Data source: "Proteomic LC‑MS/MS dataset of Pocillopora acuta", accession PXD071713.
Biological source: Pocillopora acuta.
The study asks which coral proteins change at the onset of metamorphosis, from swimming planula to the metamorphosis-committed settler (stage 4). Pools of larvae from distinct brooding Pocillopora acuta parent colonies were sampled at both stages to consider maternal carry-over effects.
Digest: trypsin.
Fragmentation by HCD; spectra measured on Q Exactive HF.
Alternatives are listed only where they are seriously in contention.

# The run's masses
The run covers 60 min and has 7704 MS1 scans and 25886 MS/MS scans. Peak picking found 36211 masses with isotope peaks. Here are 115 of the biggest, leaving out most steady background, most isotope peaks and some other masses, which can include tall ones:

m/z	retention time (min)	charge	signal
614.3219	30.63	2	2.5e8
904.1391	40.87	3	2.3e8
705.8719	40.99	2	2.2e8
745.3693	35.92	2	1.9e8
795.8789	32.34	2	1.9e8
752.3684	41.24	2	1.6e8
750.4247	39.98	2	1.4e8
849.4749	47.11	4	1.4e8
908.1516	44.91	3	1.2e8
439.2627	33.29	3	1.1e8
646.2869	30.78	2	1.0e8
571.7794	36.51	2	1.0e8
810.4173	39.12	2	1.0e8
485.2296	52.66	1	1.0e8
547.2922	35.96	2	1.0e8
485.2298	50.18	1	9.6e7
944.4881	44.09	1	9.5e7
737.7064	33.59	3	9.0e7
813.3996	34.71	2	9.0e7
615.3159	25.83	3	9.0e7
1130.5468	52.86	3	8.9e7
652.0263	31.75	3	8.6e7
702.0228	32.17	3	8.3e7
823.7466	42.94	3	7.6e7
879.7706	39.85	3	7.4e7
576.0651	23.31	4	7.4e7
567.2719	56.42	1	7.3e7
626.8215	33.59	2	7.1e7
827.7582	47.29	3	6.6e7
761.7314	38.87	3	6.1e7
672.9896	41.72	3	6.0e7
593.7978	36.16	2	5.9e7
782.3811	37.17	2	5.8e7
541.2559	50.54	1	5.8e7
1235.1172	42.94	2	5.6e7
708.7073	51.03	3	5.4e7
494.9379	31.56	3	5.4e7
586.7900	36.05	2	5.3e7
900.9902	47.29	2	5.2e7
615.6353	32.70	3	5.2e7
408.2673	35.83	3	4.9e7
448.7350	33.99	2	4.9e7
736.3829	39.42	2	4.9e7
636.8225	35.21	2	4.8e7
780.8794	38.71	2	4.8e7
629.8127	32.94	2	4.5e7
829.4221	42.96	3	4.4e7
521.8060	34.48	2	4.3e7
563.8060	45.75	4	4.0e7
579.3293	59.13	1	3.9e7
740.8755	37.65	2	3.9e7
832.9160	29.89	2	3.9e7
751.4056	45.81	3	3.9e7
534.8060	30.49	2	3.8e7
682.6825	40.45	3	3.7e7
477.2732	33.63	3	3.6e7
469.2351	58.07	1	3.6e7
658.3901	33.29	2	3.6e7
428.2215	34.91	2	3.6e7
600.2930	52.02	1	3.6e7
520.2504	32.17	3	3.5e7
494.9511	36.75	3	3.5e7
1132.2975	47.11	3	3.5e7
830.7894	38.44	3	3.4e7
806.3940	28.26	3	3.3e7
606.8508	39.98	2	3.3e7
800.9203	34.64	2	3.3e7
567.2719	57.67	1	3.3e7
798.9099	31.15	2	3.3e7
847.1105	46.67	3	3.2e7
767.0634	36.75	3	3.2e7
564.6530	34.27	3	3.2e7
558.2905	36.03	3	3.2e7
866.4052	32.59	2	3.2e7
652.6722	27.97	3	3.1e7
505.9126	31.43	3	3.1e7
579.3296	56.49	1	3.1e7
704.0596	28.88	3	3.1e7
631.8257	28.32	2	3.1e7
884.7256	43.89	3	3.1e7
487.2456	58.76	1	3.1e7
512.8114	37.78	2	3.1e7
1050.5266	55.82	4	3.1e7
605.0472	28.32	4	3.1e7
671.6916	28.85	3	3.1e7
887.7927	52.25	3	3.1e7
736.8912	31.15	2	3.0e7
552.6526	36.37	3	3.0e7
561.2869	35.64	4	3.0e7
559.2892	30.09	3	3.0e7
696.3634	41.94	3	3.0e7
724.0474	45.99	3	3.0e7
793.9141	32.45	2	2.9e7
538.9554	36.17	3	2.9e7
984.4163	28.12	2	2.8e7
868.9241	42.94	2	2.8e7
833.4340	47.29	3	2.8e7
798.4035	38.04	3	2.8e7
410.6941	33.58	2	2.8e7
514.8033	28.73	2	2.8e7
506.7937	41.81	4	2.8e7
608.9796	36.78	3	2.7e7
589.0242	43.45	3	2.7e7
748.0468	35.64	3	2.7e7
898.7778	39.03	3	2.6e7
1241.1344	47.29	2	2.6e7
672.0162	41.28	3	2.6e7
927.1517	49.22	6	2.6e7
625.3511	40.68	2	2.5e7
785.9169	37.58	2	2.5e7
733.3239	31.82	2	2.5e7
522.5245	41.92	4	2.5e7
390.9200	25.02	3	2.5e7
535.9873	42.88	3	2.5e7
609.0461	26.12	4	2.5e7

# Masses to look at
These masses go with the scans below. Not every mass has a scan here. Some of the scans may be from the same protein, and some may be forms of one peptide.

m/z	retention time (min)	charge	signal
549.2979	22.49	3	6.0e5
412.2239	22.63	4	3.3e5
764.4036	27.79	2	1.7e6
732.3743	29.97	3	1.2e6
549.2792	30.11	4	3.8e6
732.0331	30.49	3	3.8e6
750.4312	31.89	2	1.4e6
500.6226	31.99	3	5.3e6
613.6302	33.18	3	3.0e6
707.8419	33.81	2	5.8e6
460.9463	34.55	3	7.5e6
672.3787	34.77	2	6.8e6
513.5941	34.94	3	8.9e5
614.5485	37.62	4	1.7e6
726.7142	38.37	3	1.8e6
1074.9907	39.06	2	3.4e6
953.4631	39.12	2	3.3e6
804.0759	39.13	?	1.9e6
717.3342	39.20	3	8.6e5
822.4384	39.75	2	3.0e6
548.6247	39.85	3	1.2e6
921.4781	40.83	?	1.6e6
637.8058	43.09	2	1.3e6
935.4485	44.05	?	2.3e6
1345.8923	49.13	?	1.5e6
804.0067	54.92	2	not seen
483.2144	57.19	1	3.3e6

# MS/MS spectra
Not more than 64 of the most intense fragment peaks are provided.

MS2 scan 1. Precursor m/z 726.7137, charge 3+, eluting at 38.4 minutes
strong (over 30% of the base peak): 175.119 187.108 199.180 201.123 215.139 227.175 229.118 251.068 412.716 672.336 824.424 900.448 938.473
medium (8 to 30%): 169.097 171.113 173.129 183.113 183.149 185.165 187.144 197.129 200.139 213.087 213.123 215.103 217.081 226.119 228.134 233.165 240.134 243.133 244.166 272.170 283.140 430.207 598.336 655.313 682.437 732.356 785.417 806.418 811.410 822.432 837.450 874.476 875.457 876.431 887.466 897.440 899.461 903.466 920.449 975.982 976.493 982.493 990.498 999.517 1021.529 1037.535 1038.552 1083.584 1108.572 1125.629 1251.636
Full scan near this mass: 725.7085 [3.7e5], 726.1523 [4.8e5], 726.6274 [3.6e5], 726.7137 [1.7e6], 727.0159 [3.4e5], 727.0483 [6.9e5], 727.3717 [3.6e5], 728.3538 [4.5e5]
ID: AAPANFLEIDVVNPETHGVGK
Est. probability: 90%
Competing matches: none in contention
What each peak is: y2-NH3 (187.108), b3 (240.134), int PAN (283.140), y8(2+) (412.716), int PANF (430.207), y6 (598.336), int PANFLE (672.336), y8-H2O (806.418), y8 (824.424), y9-H2O (920.449), y9 (938.473), y10 (1037.535), y12 (1251.636)

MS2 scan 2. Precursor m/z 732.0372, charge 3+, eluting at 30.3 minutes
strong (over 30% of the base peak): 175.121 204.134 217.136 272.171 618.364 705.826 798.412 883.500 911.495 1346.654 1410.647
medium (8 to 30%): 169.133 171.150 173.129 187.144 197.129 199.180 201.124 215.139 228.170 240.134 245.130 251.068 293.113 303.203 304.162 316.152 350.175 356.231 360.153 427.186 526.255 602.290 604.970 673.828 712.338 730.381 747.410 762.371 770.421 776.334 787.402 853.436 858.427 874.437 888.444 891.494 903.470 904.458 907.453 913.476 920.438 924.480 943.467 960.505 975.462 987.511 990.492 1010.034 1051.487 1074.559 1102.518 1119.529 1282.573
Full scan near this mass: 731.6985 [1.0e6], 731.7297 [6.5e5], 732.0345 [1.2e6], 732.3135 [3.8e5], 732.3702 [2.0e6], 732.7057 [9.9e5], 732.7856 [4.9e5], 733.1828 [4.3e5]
ID: VKQTVDIPFDFKM[+15.9949]NNEPR
Est. probability: 90%
Competing matches: none in contention
What each peak is: y1 (175.121), b2 (228.170), y2 (272.171), int TVD (316.152), b3 (356.231), int PFD (360.153), y8(2+) (526.255), y11-CH4SO(2+) (673.828), y11(2+) (705.826), y6-CH4SO (712.338), y12(2+) (762.371), y6 (776.334), b15-H2O(2+) (888.444), y16-NH3(2+) (975.462), y8 (1051.487), y11-CH4SO (1346.654), y11 (1410.647)
Likely also present: ATRGDTPVIYENEEPFAVGK [z=3] - y2 (204.134), y3 (303.203), b6 (602.290), y6 (618.364), b8 (798.412), b9 (911.495), y9 (990.492), b10 (1074.559), y10 (1119.529)

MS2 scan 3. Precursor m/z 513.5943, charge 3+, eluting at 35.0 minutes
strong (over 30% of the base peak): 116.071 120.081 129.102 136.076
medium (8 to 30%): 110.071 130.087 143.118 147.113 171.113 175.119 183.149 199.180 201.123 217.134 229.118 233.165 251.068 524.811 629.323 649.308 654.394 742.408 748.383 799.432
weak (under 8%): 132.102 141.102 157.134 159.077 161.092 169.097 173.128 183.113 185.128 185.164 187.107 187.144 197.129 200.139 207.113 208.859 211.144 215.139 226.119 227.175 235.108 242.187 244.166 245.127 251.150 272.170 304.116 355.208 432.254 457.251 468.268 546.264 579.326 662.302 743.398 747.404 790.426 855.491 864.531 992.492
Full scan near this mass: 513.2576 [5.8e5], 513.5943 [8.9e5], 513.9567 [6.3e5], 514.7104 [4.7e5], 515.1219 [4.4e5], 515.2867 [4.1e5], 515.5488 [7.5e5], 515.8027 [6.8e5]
ID: unknown

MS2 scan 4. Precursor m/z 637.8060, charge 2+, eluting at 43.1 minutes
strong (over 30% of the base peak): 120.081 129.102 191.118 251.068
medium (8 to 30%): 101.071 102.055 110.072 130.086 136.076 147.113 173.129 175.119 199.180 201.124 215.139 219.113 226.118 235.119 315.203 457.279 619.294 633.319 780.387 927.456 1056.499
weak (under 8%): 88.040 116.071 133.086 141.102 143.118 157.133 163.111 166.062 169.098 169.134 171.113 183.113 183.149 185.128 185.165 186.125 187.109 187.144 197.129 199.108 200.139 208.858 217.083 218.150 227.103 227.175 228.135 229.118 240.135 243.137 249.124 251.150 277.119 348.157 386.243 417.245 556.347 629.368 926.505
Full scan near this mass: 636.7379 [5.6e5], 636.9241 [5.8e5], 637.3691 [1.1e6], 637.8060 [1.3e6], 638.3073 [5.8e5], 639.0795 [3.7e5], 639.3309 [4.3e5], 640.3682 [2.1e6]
ID: AFEFFSELER
Est. probability: 99%
Competing matches: none in contention
What each peak is: imm E (102.055), imm F (120.081), y1 (175.119), a2 (191.118), b2 (219.113), b3 (348.157), y3 (417.245), y5 (633.319), y6 (780.387), y7 (927.456), y8 (1056.499)

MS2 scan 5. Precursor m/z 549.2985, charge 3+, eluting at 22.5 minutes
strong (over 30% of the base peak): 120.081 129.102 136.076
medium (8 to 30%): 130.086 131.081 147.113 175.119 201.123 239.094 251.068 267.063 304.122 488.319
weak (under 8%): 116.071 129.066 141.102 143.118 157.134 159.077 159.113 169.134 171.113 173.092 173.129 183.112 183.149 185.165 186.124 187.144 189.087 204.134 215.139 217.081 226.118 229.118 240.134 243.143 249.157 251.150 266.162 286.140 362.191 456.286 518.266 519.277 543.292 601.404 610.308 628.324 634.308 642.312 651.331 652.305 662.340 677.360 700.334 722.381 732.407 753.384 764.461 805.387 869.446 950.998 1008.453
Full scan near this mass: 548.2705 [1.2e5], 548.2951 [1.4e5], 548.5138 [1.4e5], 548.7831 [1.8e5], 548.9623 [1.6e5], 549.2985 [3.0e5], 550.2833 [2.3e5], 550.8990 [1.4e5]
ID: DGHDKVVEYLVNKK isolated at M+2
Est. probability: 90%
Competing matches: none in contention
What each peak is: y1-H2O (129.102), y1-NH3 (130.086), imm Y (136.076), y1 (147.113), y4 (488.319), y5 (601.404), b11(2+) (628.324), b6 (652.305), y6 (764.461)

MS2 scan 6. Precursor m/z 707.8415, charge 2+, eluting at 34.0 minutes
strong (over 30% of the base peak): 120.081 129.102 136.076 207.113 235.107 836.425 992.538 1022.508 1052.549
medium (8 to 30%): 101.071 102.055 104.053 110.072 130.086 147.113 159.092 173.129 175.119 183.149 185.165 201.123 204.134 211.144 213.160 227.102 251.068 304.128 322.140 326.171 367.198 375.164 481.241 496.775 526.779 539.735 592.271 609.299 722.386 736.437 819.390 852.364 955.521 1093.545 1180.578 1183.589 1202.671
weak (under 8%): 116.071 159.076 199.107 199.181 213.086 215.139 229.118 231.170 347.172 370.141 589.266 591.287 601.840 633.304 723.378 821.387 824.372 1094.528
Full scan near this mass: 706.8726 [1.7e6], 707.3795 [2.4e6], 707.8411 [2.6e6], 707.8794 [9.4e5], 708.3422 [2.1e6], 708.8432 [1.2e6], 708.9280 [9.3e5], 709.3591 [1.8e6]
ID: SFSAWNLQNYGK
Est. probability: 99%
Competing matches: none in contention
What each peak is: imm Q (101.071), imm F (120.081), y1-H2O (129.102), y1-NH3 (130.086), imm Y (136.076), y1 (147.113), int SA (159.076), imm W (159.092), y2 (204.134), a2 (207.113), b2 (235.107), b3-H2O (304.128), b3 (322.140), y3 (367.198), b4-H2O (375.164), y4 (481.241), y5-NH3 (592.271), y5 (609.299), y6 (722.386), y7 (836.425), y8 (1022.508), y9 (1093.545), y10 (1180.578)

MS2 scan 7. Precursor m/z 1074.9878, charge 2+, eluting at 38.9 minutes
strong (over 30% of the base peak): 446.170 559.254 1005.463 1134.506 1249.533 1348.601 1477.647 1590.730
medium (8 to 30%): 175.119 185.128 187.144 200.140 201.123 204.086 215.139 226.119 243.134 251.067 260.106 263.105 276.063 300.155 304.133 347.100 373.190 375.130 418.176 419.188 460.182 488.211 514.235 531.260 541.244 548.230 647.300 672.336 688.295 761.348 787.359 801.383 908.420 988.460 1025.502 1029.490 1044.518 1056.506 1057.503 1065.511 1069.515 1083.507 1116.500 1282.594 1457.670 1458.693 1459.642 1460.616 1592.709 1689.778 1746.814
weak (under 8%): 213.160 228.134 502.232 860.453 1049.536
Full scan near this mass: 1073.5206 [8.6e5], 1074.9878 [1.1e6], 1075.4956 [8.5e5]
ID: IADCGVIEVDEPFNVERED
Est. probability: 90%
Competing matches: none in contention
What each peak is: b2 (185.128), int VI (213.160), int IE-CO (215.139), int IE (243.134), int CGV (260.106), int DCG (276.063), b3 (300.155), int ADCG (347.100), int CGVI (373.190), int DCGV (375.130), y3 (419.188), b5 (460.182), int EPFN (488.211), a6 (531.260), b6-H2O (541.244), y4 (548.230), b6 (559.254), y5 (647.300), b7 (672.336), y6 (761.348), y13-NH3(2+) (787.359), b8 (801.383), y8 (1005.463), y9-H2O (1116.500), y9 (1134.506), y10 (1249.533), y11 (1348.601), y12-H2O (1459.642), y12-NH3 (1460.616), y12 (1477.647), y13 (1590.730), y15 (1746.814)

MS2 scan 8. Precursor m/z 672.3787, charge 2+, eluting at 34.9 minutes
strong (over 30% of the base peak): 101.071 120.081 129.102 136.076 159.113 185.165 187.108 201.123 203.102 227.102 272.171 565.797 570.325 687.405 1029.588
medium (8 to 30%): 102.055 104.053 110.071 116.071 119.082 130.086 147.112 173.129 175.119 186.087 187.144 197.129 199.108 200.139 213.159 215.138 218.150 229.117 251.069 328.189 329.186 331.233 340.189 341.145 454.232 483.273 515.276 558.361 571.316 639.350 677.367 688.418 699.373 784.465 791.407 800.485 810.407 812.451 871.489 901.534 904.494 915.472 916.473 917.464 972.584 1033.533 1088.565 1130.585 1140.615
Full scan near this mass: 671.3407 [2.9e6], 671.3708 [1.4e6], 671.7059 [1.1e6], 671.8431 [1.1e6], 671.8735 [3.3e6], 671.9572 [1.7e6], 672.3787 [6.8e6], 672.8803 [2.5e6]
ID: SVQGATLENILAK
Est. probability: 99%
Competing matches: none in contention
What each peak is: imm Q (101.071), imm E (102.055), y1-H2O (129.102), y1-NH3 (130.086), y1 (147.112), a2 (159.113), b2 (187.108), y2-H2O (200.139), y2-NH3 (201.123), y2 (218.150), y3 (331.233), y5 (558.361), y11-H2O(2+) (570.325), b7-H2O (639.350), y6 (687.405), y7 (800.485), y8 (901.534), y10 (1029.588), y11-NH3 (1140.615)

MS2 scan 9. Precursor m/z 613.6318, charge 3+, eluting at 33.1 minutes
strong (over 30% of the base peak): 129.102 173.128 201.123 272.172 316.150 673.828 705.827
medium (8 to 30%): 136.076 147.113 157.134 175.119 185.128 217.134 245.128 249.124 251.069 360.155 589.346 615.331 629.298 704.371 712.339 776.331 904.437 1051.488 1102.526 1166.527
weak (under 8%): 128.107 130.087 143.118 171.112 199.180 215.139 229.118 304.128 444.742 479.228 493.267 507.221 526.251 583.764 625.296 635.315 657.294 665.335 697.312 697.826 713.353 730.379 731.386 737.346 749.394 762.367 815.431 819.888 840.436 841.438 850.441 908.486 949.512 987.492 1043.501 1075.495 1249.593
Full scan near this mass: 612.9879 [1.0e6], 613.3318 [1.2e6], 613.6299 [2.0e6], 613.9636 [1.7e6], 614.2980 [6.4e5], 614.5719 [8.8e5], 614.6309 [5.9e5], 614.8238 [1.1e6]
Relative to scan 2, this peptide measures about 355.22 Da lighter. Recurring here: that scan's y1, y2, y6, y8, y8(2+), y11(2+) and y12(2+).
ID: TVDIPFDFKM[+15.9949]NNEPR
Est. probability: 99%
Competing matches: none in contention
What each peak is: a2 (173.128), y1 (175.119), b2 (201.123), int PF-CO (217.134), int DI (229.118), int PF (245.128), y4-H2O(2+) (249.124), y2 (272.172), b3 (316.150), int PFD (360.155), int PFDF (507.221), y8(2+) (526.251), y9(2+) (583.764), y10-CH4SO(2+) (625.296), y5 (629.298), int PFDFK (635.315), y10(2+) (657.294), y11-CH4SO(2+) (673.828), y11-NH3(2+) (697.312), y11(2+) (705.827), y6-CH4SO (712.339), y12(2+) (762.367), y6 (776.331), y13(2+) (819.888), y7-CH4SO (840.436), y7-CH4SO+i (841.438), y7 (904.437), y8 (1051.488), y9-CH4SO (1102.526), y9 (1166.527), y10-CH4SO (1249.593)

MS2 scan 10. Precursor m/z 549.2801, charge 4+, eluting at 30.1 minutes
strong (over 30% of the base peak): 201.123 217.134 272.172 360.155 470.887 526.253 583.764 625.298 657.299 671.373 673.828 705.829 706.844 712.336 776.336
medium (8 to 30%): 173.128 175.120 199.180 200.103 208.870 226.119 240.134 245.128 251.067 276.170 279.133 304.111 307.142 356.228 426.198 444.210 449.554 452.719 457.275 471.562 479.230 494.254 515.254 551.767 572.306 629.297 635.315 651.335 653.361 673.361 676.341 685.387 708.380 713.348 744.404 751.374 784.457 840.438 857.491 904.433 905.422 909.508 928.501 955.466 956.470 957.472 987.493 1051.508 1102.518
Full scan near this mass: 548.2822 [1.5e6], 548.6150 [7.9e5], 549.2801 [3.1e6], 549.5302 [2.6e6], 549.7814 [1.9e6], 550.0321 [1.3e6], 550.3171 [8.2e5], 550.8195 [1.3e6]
Same neutral mass as scan 2, at another charge and at about the same time. Shared peaks include that scan's b3, y1, y2, y6, y8, y8(2+) and y11(2+).
ID: VKQTVDIPFDFKM[+15.9949]NNEPR
Est. probability: 99%
Competing matches: none in contention
What each peak is: int TV-CO (173.128), y1 (175.120), int TV (201.123), int PF-CO (217.134), int PF (245.128), y2 (272.172), int FK (276.170), b3 (356.228), int PFD (360.155), y7-NH3(2+) (444.210), y7(2+) (452.719), b4 (457.275), y11(3+) (470.887), y8-CH4SO(2+) (494.254), y4 (515.254), y8(2+) (526.253), y9-CH4SO(2+) (551.767), b10(2+) (572.306), y9(2+) (583.764), y10-CH4SO(2+) (625.298), y5 (629.297), int PFDFK (635.315), b6-H2O (653.361), y10(2+) (657.299), b6 (671.373), y11-CH4SO(2+) (673.828), y11(2+) (705.829), y6-CH4SO (712.336), y6 (776.336), b7 (784.457), b14(2+) (840.438), y7 (904.433), y8 (1051.508)

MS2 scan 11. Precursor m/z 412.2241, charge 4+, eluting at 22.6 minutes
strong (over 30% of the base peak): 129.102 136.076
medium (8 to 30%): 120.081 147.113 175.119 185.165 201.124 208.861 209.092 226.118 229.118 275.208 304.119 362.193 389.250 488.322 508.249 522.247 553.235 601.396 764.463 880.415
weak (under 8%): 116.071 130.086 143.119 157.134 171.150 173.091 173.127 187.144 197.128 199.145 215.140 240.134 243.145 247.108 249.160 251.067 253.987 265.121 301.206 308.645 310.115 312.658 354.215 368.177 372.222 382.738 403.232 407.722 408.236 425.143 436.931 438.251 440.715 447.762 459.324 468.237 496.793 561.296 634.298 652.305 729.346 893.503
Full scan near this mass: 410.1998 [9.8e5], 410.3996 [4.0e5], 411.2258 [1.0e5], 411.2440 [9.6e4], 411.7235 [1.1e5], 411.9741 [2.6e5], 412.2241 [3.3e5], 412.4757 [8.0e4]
ID: DGHDKVVEYLVNKK isolated at M+2
Est. probability: 99%
Competing matches: none in contention
What each peak is: y1-H2O (129.102), y1-NH3 (130.086), imm Y (136.076), y1 (147.113), y2 (275.208), y5(2+) (301.206), b3 (310.115), y3-NH3 (372.222), y6(2+) (382.738), y3 (389.250), b4 (425.143), y7-H2O(2+) (438.251), b8(2+) (440.715), y4 (488.322), y8(2+) (496.793), b9(2+) (522.247), b5 (553.235), y5 (601.396), b6-H2O (634.298), b6 (652.305), y6 (764.463), b8 (880.415), y7 (893.503)

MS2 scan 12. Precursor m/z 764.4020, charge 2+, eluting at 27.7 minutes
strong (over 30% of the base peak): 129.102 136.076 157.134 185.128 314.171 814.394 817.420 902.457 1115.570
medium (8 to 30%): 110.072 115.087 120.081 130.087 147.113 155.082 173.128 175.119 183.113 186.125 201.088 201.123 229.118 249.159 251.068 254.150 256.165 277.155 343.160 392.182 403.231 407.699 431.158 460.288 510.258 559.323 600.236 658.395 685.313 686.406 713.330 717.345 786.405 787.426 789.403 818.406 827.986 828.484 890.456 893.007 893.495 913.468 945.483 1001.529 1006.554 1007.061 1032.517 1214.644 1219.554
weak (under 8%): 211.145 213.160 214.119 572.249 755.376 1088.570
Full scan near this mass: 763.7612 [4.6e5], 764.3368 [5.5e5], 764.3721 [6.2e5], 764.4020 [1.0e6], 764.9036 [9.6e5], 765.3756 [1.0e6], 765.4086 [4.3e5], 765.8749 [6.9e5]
ID: LAEVNVDEVGVGGAAK
Est. probability: 99%
Competing matches: none in contention
What each peak is: y1-H2O (129.102), y1-NH3 (130.087), y1 (147.113), a2 (157.134), b2 (185.128), y2-NH3 (201.123), int GVG (214.119), int VGV (256.165), b3 (314.171), int EVN (343.160), y5 (403.231), b5-NH3 (510.258), y7 (559.323), y8 (658.395), y9 (787.426), y10 (902.457), y11 (1001.529), y12 (1115.570), y13 (1214.644)

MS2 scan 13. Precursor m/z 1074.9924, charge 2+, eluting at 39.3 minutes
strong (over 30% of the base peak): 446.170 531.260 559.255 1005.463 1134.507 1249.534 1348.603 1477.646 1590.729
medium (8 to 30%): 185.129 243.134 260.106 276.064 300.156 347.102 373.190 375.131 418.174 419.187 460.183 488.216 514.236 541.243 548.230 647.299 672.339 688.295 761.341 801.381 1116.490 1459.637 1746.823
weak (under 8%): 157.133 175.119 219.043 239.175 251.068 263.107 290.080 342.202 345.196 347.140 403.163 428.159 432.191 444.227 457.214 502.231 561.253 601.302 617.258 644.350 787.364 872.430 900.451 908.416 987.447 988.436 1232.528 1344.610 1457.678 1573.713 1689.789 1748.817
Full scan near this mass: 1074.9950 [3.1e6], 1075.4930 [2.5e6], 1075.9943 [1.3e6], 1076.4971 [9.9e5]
The same precursor as scan 7 and at about the same time. Shared peaks include that scan's y6, y8, y9, y10, y11, y12, y13 and y15.
ID: IADCGVIEVDEPFNVERED
Est. probability: 90%
Competing matches: none in contention
What each peak is: a2 (157.133), b2 (185.129), int DC (219.043), int IE (243.134), int CGV (260.106), int DCG (276.064), int ADC (290.080), b3 (300.156), int VIE (342.202), int ADCG (347.102), int CGVI (373.190), int DCGV (375.131), b4 (403.163), y3 (419.187), a5 (432.191), b5 (460.183), int EPFN (488.216), a6 (531.260), b6-H2O (541.243), y4 (548.230), b6 (559.255), y5 (647.299), b7 (672.339), y6 (761.341), b8 (801.381), b9 (900.451), y7 (908.416), y8-H2O (987.447), y8-NH3 (988.436), y8 (1005.463), y9-H2O (1116.490), y9 (1134.507), y10 (1249.534), y11 (1348.603), y12-H2O (1459.637), y12 (1477.646), y13-NH3 (1573.713), y13 (1590.729), y14 (1689.789), y15 (1746.823)

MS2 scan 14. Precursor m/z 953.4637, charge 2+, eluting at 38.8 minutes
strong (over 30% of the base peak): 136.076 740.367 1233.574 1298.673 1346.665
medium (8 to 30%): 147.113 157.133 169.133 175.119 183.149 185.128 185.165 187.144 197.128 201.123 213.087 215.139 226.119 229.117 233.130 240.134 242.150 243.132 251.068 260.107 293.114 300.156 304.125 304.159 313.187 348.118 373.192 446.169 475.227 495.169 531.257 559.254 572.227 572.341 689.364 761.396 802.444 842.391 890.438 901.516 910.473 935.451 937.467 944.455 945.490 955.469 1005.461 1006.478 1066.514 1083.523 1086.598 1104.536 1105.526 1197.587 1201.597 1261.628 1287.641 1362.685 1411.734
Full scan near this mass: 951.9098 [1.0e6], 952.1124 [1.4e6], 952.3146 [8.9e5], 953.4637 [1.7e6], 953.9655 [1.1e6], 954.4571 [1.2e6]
ID: IADCGVIEVDEPFNVER isolated at M+1
Est. probability: 90%
Competing matches: none in contention
What each peak is: a2 (157.133), y1 (175.119), b2 (185.128), int CGV (260.107), b3 (300.156), y2 (304.159), int CGVI (373.192), a6 (531.257), b6 (559.254), y6 (761.396), y7 (890.438), y8 (1005.461), y9 (1104.536), y10 (1233.574), y11 (1346.665)

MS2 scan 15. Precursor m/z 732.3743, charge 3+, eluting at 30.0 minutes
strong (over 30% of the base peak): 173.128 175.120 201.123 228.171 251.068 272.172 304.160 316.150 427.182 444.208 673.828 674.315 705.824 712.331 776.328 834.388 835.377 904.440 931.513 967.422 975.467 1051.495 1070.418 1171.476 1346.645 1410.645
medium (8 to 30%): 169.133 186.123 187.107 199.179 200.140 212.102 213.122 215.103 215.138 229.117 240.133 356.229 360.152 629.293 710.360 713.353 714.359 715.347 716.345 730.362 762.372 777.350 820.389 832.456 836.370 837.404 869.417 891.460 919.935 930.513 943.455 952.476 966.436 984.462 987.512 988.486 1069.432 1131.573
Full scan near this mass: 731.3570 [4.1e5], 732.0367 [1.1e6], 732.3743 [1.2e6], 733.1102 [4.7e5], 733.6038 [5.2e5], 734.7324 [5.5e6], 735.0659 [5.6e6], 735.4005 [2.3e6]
ID: VKQTVDIPFDFKM[+15.9949]NNEPR isolated at M+1
Est. probability: 98%
Competing matches: none in contention
What each peak is: y1 (175.120), b2 (228.171), y2 (272.172), int TVD (316.150), b3 (356.229), int PFD (360.152), y7-NH3(2+) (444.208), y5 (629.293), y11-CH4SO(2+) (673.828), y11(2+) (705.824), y12(2+) (762.372), y6 (776.328), y14(2+) (869.417), y7 (904.440), y15(2+) (919.935), y16-NH3(2+) (975.467), y8 (1051.495), y11-CH4SO (1346.645), y11 (1410.645)

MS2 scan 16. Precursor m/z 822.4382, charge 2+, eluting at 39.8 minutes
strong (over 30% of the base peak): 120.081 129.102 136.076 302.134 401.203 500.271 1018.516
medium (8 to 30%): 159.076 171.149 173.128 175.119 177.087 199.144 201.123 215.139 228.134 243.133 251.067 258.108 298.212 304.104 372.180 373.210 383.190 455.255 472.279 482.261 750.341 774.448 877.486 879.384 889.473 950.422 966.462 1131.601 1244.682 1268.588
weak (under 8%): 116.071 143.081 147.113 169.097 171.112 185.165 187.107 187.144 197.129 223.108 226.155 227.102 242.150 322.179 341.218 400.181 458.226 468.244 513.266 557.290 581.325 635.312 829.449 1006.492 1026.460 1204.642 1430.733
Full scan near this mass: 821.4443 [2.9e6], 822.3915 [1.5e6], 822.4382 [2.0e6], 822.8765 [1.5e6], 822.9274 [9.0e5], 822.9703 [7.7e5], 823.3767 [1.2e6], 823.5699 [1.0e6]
ID: AAAGELLEDSGLSALAR
Est. probability: 90%
Competing matches: none in contention
What each peak is: b2 (143.081), y1 (175.119), b5 (400.181), b6 (513.266), y8 (774.448), y9 (889.473), y10 (1018.516), y11 (1131.601), y12 (1244.682)

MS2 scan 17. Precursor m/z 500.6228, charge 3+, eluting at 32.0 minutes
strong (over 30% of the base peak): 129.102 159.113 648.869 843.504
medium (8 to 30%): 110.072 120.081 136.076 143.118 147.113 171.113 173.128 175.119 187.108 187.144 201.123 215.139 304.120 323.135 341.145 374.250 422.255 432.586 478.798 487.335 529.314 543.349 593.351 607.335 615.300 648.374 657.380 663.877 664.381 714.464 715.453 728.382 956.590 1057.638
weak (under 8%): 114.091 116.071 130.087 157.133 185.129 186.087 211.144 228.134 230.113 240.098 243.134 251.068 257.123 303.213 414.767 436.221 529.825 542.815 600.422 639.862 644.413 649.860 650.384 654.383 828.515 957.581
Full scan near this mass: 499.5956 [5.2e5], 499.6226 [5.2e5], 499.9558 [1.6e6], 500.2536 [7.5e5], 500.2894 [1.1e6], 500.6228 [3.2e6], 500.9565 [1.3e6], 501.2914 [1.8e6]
Against scan 8, the neutral mass is about 156.10 Da heavier. Recurring here: that scan's b2. Shifted by that mass: scan 8's y1 to 303.213 (y2 here), y2 to 374.250 (y3 here), y3 to 487.335 (y4 here), y5 to 714.464 (y6 here), y6 to 843.504 (y7 here).
ID: SVQGATLENILAKR
Est. probability: 99%
Competing matches: none in contention
What each peak is: int LA-CO (157.133), a2 (159.113), y1 (175.119), int LA (185.129), int QG (186.087), b2 (187.108), int TL-CO (187.144), int TL (215.139), int VQ (228.134), int GAT (230.113), int LE (243.134), int QGA (257.123), y2 (303.213), y3 (374.250), y7(2+) (422.255), y8(2+) (478.798), y4 (487.335), y11(2+) (593.351), y5 (600.422), y12-H2O(2+) (648.374), y12-NH3(2+) (648.869), y12(2+) (657.380), y6 (714.464), y7 (843.504), y8 (956.590), y9 (1057.638)

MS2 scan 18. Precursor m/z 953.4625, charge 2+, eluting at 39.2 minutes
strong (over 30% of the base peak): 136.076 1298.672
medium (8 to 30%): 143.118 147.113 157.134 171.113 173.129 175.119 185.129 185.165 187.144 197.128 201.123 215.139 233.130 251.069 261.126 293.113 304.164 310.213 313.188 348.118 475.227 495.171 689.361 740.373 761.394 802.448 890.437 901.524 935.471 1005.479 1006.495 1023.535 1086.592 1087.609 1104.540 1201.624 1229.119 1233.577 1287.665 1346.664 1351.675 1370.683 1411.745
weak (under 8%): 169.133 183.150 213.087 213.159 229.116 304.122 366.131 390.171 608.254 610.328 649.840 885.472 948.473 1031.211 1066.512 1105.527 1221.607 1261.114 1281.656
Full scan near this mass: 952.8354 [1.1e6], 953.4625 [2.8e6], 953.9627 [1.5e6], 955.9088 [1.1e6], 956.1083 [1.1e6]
ID: IADCGVIEVDEPFNVER isolated at M+1
Est. probability: 90%
Competing matches: none in contention
What each peak is: a2 (157.134), y1 (175.119), b2 (185.129), y2 (304.164), y6 (761.394), y7 (890.437), y9 (1104.540), y10 (1233.577), y11 (1346.664)

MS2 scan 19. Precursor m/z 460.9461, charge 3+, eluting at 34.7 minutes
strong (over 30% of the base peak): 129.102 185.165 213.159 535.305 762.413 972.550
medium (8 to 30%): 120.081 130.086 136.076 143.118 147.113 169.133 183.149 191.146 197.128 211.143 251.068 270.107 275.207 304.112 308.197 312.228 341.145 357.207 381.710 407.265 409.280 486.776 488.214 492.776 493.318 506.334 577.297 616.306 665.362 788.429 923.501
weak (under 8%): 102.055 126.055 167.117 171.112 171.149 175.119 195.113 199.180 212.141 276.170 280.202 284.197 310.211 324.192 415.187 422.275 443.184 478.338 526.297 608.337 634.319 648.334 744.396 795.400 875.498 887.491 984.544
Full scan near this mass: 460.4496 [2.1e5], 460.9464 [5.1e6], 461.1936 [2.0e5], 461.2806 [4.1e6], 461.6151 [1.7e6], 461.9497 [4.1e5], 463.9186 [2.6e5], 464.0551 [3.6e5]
ID: IVVPPLPGDAFKK
Est. probability: 99%
Competing matches: none in contention
What each peak is: imm F (120.081), y1-H2O (129.102), y1-NH3 (130.086), y1 (147.113), int PP-CO (167.117), int VP-CO (169.133), int PL-CO (183.149), a2 (185.165), int PP (195.113), int VP (197.128), int PL (211.143), b2 (213.159), int PGD (270.107), y2 (275.207), int FK (276.170), int PPL (308.197), b3 (312.228), int PGDA (341.145), y10(3+) (357.207), y7(2+) (381.710), int VPPL (407.265), b4 (409.280), y3 (422.275), a5 (478.338), y9(2+) (486.776), int PGDAF (488.214), y4 (493.318), b5 (506.334), y10-H2O(2+) (526.297), y10(2+) (535.305), int PPLPGD (577.297), y5 (608.337), int PGDAFK (616.306), y6-NH3 (648.334), y6 (665.362), y7-H2O (744.396), y7 (762.413), y8 (875.498), y9 (972.550)

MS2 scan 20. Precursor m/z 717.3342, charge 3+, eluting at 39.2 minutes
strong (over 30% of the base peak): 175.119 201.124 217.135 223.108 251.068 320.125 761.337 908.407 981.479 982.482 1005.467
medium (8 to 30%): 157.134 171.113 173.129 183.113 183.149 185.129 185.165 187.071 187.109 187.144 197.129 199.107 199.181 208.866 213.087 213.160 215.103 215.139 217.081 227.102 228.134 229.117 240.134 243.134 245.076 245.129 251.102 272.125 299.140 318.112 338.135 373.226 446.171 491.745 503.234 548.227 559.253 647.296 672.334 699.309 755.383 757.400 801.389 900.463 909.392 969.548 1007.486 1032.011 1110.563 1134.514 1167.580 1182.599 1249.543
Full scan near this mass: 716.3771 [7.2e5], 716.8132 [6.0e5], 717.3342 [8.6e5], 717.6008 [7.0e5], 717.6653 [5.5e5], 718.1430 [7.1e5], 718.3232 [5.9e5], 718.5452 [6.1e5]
ID: IADCGVIEVDEPFNVERED isolated at M+1
Est. probability: 90%
Competing matches: none in contention
What each peak is: a2 (157.134), b2 (185.129), y2-H2O (245.076), y8(2+) (503.234), y4 (548.227), b6 (559.253), y5 (647.296), b7 (672.334), y6 (761.337), b8 (801.389), b9 (900.463), y7 (908.407), y8 (1005.467), y9 (1134.514), y10 (1249.543)

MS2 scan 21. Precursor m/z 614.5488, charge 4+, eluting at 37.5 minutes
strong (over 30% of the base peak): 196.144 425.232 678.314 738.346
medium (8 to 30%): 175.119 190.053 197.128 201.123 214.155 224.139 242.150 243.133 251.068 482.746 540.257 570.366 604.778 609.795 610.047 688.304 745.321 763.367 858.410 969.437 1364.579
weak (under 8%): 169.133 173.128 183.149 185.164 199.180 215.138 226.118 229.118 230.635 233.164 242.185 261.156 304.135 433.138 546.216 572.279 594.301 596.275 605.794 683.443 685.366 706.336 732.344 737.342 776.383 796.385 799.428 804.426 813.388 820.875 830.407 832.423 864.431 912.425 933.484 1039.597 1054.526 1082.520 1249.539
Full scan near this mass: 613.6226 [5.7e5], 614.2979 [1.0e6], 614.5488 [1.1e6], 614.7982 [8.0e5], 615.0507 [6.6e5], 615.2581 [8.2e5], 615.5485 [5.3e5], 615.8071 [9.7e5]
ID: QLPFRGDDGIFEDDFIEERR isolated at M+1
Est. probability: 99%
Competing matches: none in contention
What each peak is: y1 (175.119), a2 (214.155), int IE-CO (215.138), b2-H2O (224.139), y3(2+) (230.635), b2 (242.150), int IE (243.133), y6(2+) (425.232), y7(2+) (482.746), y8(2+) (540.257), y4-NH3 (572.279), y9(2+) (604.778), precursor-H2O(4+) (609.795), precursor-H2O(4+)+i (610.047), y10(2+) (678.314), y5-NH3 (685.366), int PFRGDD (688.304), b13-NH3(2+) (737.342), y18(3+) (738.346), y12(2+) (763.367), y13(2+) (820.875), y6-NH3 (832.423), b8-NH3 (912.425), b9-NH3 (969.437), b10-NH3 (1082.520)

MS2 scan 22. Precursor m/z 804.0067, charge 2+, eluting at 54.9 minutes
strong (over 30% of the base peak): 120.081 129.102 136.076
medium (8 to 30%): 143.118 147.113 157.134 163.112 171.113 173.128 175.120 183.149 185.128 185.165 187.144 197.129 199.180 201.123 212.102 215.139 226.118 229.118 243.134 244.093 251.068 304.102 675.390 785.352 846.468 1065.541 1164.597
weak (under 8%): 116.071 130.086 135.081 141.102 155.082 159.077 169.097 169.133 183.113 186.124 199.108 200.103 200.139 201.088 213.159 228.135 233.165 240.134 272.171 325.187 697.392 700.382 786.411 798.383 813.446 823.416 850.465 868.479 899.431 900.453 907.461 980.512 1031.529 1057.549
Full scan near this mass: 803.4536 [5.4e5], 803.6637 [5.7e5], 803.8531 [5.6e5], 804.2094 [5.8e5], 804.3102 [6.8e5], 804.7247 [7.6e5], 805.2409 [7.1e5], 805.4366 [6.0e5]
ID: not identified

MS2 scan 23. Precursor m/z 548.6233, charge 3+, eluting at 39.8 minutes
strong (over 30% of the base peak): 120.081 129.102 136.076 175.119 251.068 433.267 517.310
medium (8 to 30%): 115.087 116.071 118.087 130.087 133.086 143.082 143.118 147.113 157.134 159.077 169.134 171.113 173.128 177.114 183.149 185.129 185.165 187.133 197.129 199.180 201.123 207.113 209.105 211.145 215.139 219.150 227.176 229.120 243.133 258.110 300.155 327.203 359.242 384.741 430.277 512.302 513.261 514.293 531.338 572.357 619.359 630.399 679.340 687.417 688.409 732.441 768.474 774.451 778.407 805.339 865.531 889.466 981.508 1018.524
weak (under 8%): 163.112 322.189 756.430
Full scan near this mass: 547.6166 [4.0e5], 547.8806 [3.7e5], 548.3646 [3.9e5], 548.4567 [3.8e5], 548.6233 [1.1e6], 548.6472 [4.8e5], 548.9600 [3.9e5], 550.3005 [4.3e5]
Same neutral mass as scan 16, at another charge and at about the same time. Shared peaks include that scan's b2, b6, y1, y8, y9 and y10.
ID: AAAGELLEDSGLSALAR
Est. probability: 99%
Competing matches: none in contention
What each peak is: a2 (115.087), b2 (143.082), y1 (175.119), int AGE (258.110), int GEL (300.155), y3 (359.242), y4 (430.277), b6 (513.261), y5 (517.310), y6 (630.399), y7 (687.417), y8-H2O (756.430), y8 (774.451), y16-NH3(2+) (778.407), y9 (889.466), y10 (1018.524)

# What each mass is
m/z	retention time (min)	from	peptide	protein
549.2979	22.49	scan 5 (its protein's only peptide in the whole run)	DGHDKVVEYLVNKK isolated at M+2	Ankyrin (A0AAU9XL53) (rests on one peptide)
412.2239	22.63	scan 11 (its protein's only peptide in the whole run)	DGHDKVVEYLVNKK isolated at M+2	Ankyrin (A0AAU9XL53) (rests on one peptide)
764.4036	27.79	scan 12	LAEVNVDEVGVGGAAK	EF-hand domain-containing protein (A0A3M6UHQ7)
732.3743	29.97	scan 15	VKQTVDIPFDFKM[+15.9949]NNEPR isolated at M+1	Hyaluronan/mRNA-binding protein domain-containing protein (A0A3M6U2P1)
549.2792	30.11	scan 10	VKQTVDIPFDFKM[+15.9949]NNEPR	Hyaluronan/mRNA-binding protein domain-containing protein (A0A3M6U2P1)
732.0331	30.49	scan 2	VKQTVDIPFDFKM[+15.9949]NNEPR	Hyaluronan/mRNA-binding protein domain-containing protein (A0A3M6U2P1)
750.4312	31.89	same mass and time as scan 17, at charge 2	SVQGATLENILAKR	Large ribosomal subunit protein eL24 (A0A3M6UGJ5)
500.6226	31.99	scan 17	SVQGATLENILAKR	Large ribosomal subunit protein eL24 (A0A3M6UGJ5)
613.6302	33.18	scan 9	TVDIPFDFKM[+15.9949]NNEPR	Hyaluronan/mRNA-binding protein domain-containing protein (A0A3M6U2P1)
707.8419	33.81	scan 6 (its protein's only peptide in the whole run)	SFSAWNLQNYGK	Carbonic anhydrase (A0A3M6TK04) (rests on one peptide)
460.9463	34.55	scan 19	IVVPPLPGDAFKK	Sorting nexin-3 (A0A3M6TXB3)
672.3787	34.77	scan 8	SVQGATLENILAK	Large ribosomal subunit protein eL24 (A0A3M6UGJ5)
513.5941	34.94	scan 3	unlabelled	-
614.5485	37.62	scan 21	QLPFRGDDGIFEDDFIEERR isolated at M+1	Sorting nexin-3 (A0A3M6TXB3)
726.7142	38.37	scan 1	AAPANFLEIDVVNPETHGVGK	Sorting nexin-3 (A0A3M6TXB3)
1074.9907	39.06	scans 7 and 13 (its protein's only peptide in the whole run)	IADCGVIEVDEPFNVERED	Peptidyl-prolyl cis-trans isomerase (A0AAU9VSF6) (rests on one peptide)
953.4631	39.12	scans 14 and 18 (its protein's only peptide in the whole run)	IADCGVIEVDEPFNVER isolated at M+1	Peptidyl-prolyl cis-trans isomerase (A0AAU9VSF6) (rests on one peptide)
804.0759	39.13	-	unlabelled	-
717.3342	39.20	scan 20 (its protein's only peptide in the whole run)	IADCGVIEVDEPFNVERED isolated at M+1	Peptidyl-prolyl cis-trans isomerase (A0AAU9VSF6) (rests on one peptide)
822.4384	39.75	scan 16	AAAGELLEDSGLSALAR	EF-hand domain-containing protein (A0A3M6UHQ7)
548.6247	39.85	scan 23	AAAGELLEDSGLSALAR	EF-hand domain-containing protein (A0A3M6UHQ7)
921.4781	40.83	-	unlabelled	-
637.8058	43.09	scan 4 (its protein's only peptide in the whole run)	AFEFFSELER	Protein kinase domain-containing protein (A0A3M6UYY9) (rests on one peptide)
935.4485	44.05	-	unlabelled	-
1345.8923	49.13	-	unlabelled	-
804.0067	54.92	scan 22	unlabelled	-
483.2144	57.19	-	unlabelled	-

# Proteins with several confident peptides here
- Scans 1, 19 and 21: 3 peptides of Sorting nexin-3 (pdam_00002068, A0A3M6TXB3, Pocillopora damicornis). These scans cover residues 28-48 and 92-124 of its 167 residues.
- Scans 2, 9, 10 and 15: 2 peptides of Hyaluronan/mRNA-binding protein domain-containing protein (pdam_00005359, A0A3M6U2P1, Pocillopora damicornis). These scans cover residues 332-349 of its 406 residues.
- Scans 7, 13, 14, 18 and 20: 2 peptides of Peptidyl-prolyl cis-trans isomerase (PMEA_00011024, A0AAU9VSF6, Pocillopora meandrina). These scans cover residues 198-216 of its 216 residues.
- Scans 8 and 17: 2 peptides of Large ribosomal subunit protein eL24 (pdam_00021365, A0A3M6UGJ5, Pocillopora damicornis). These scans cover residues 81-94 of its 155 residues.
- Scans 12, 16 and 23: 2 peptides of EF-hand domain-containing protein (pdam_00014597, A0A3M6UHQ7, Pocillopora damicornis). These scans cover residues 111-143 of its 193 residues.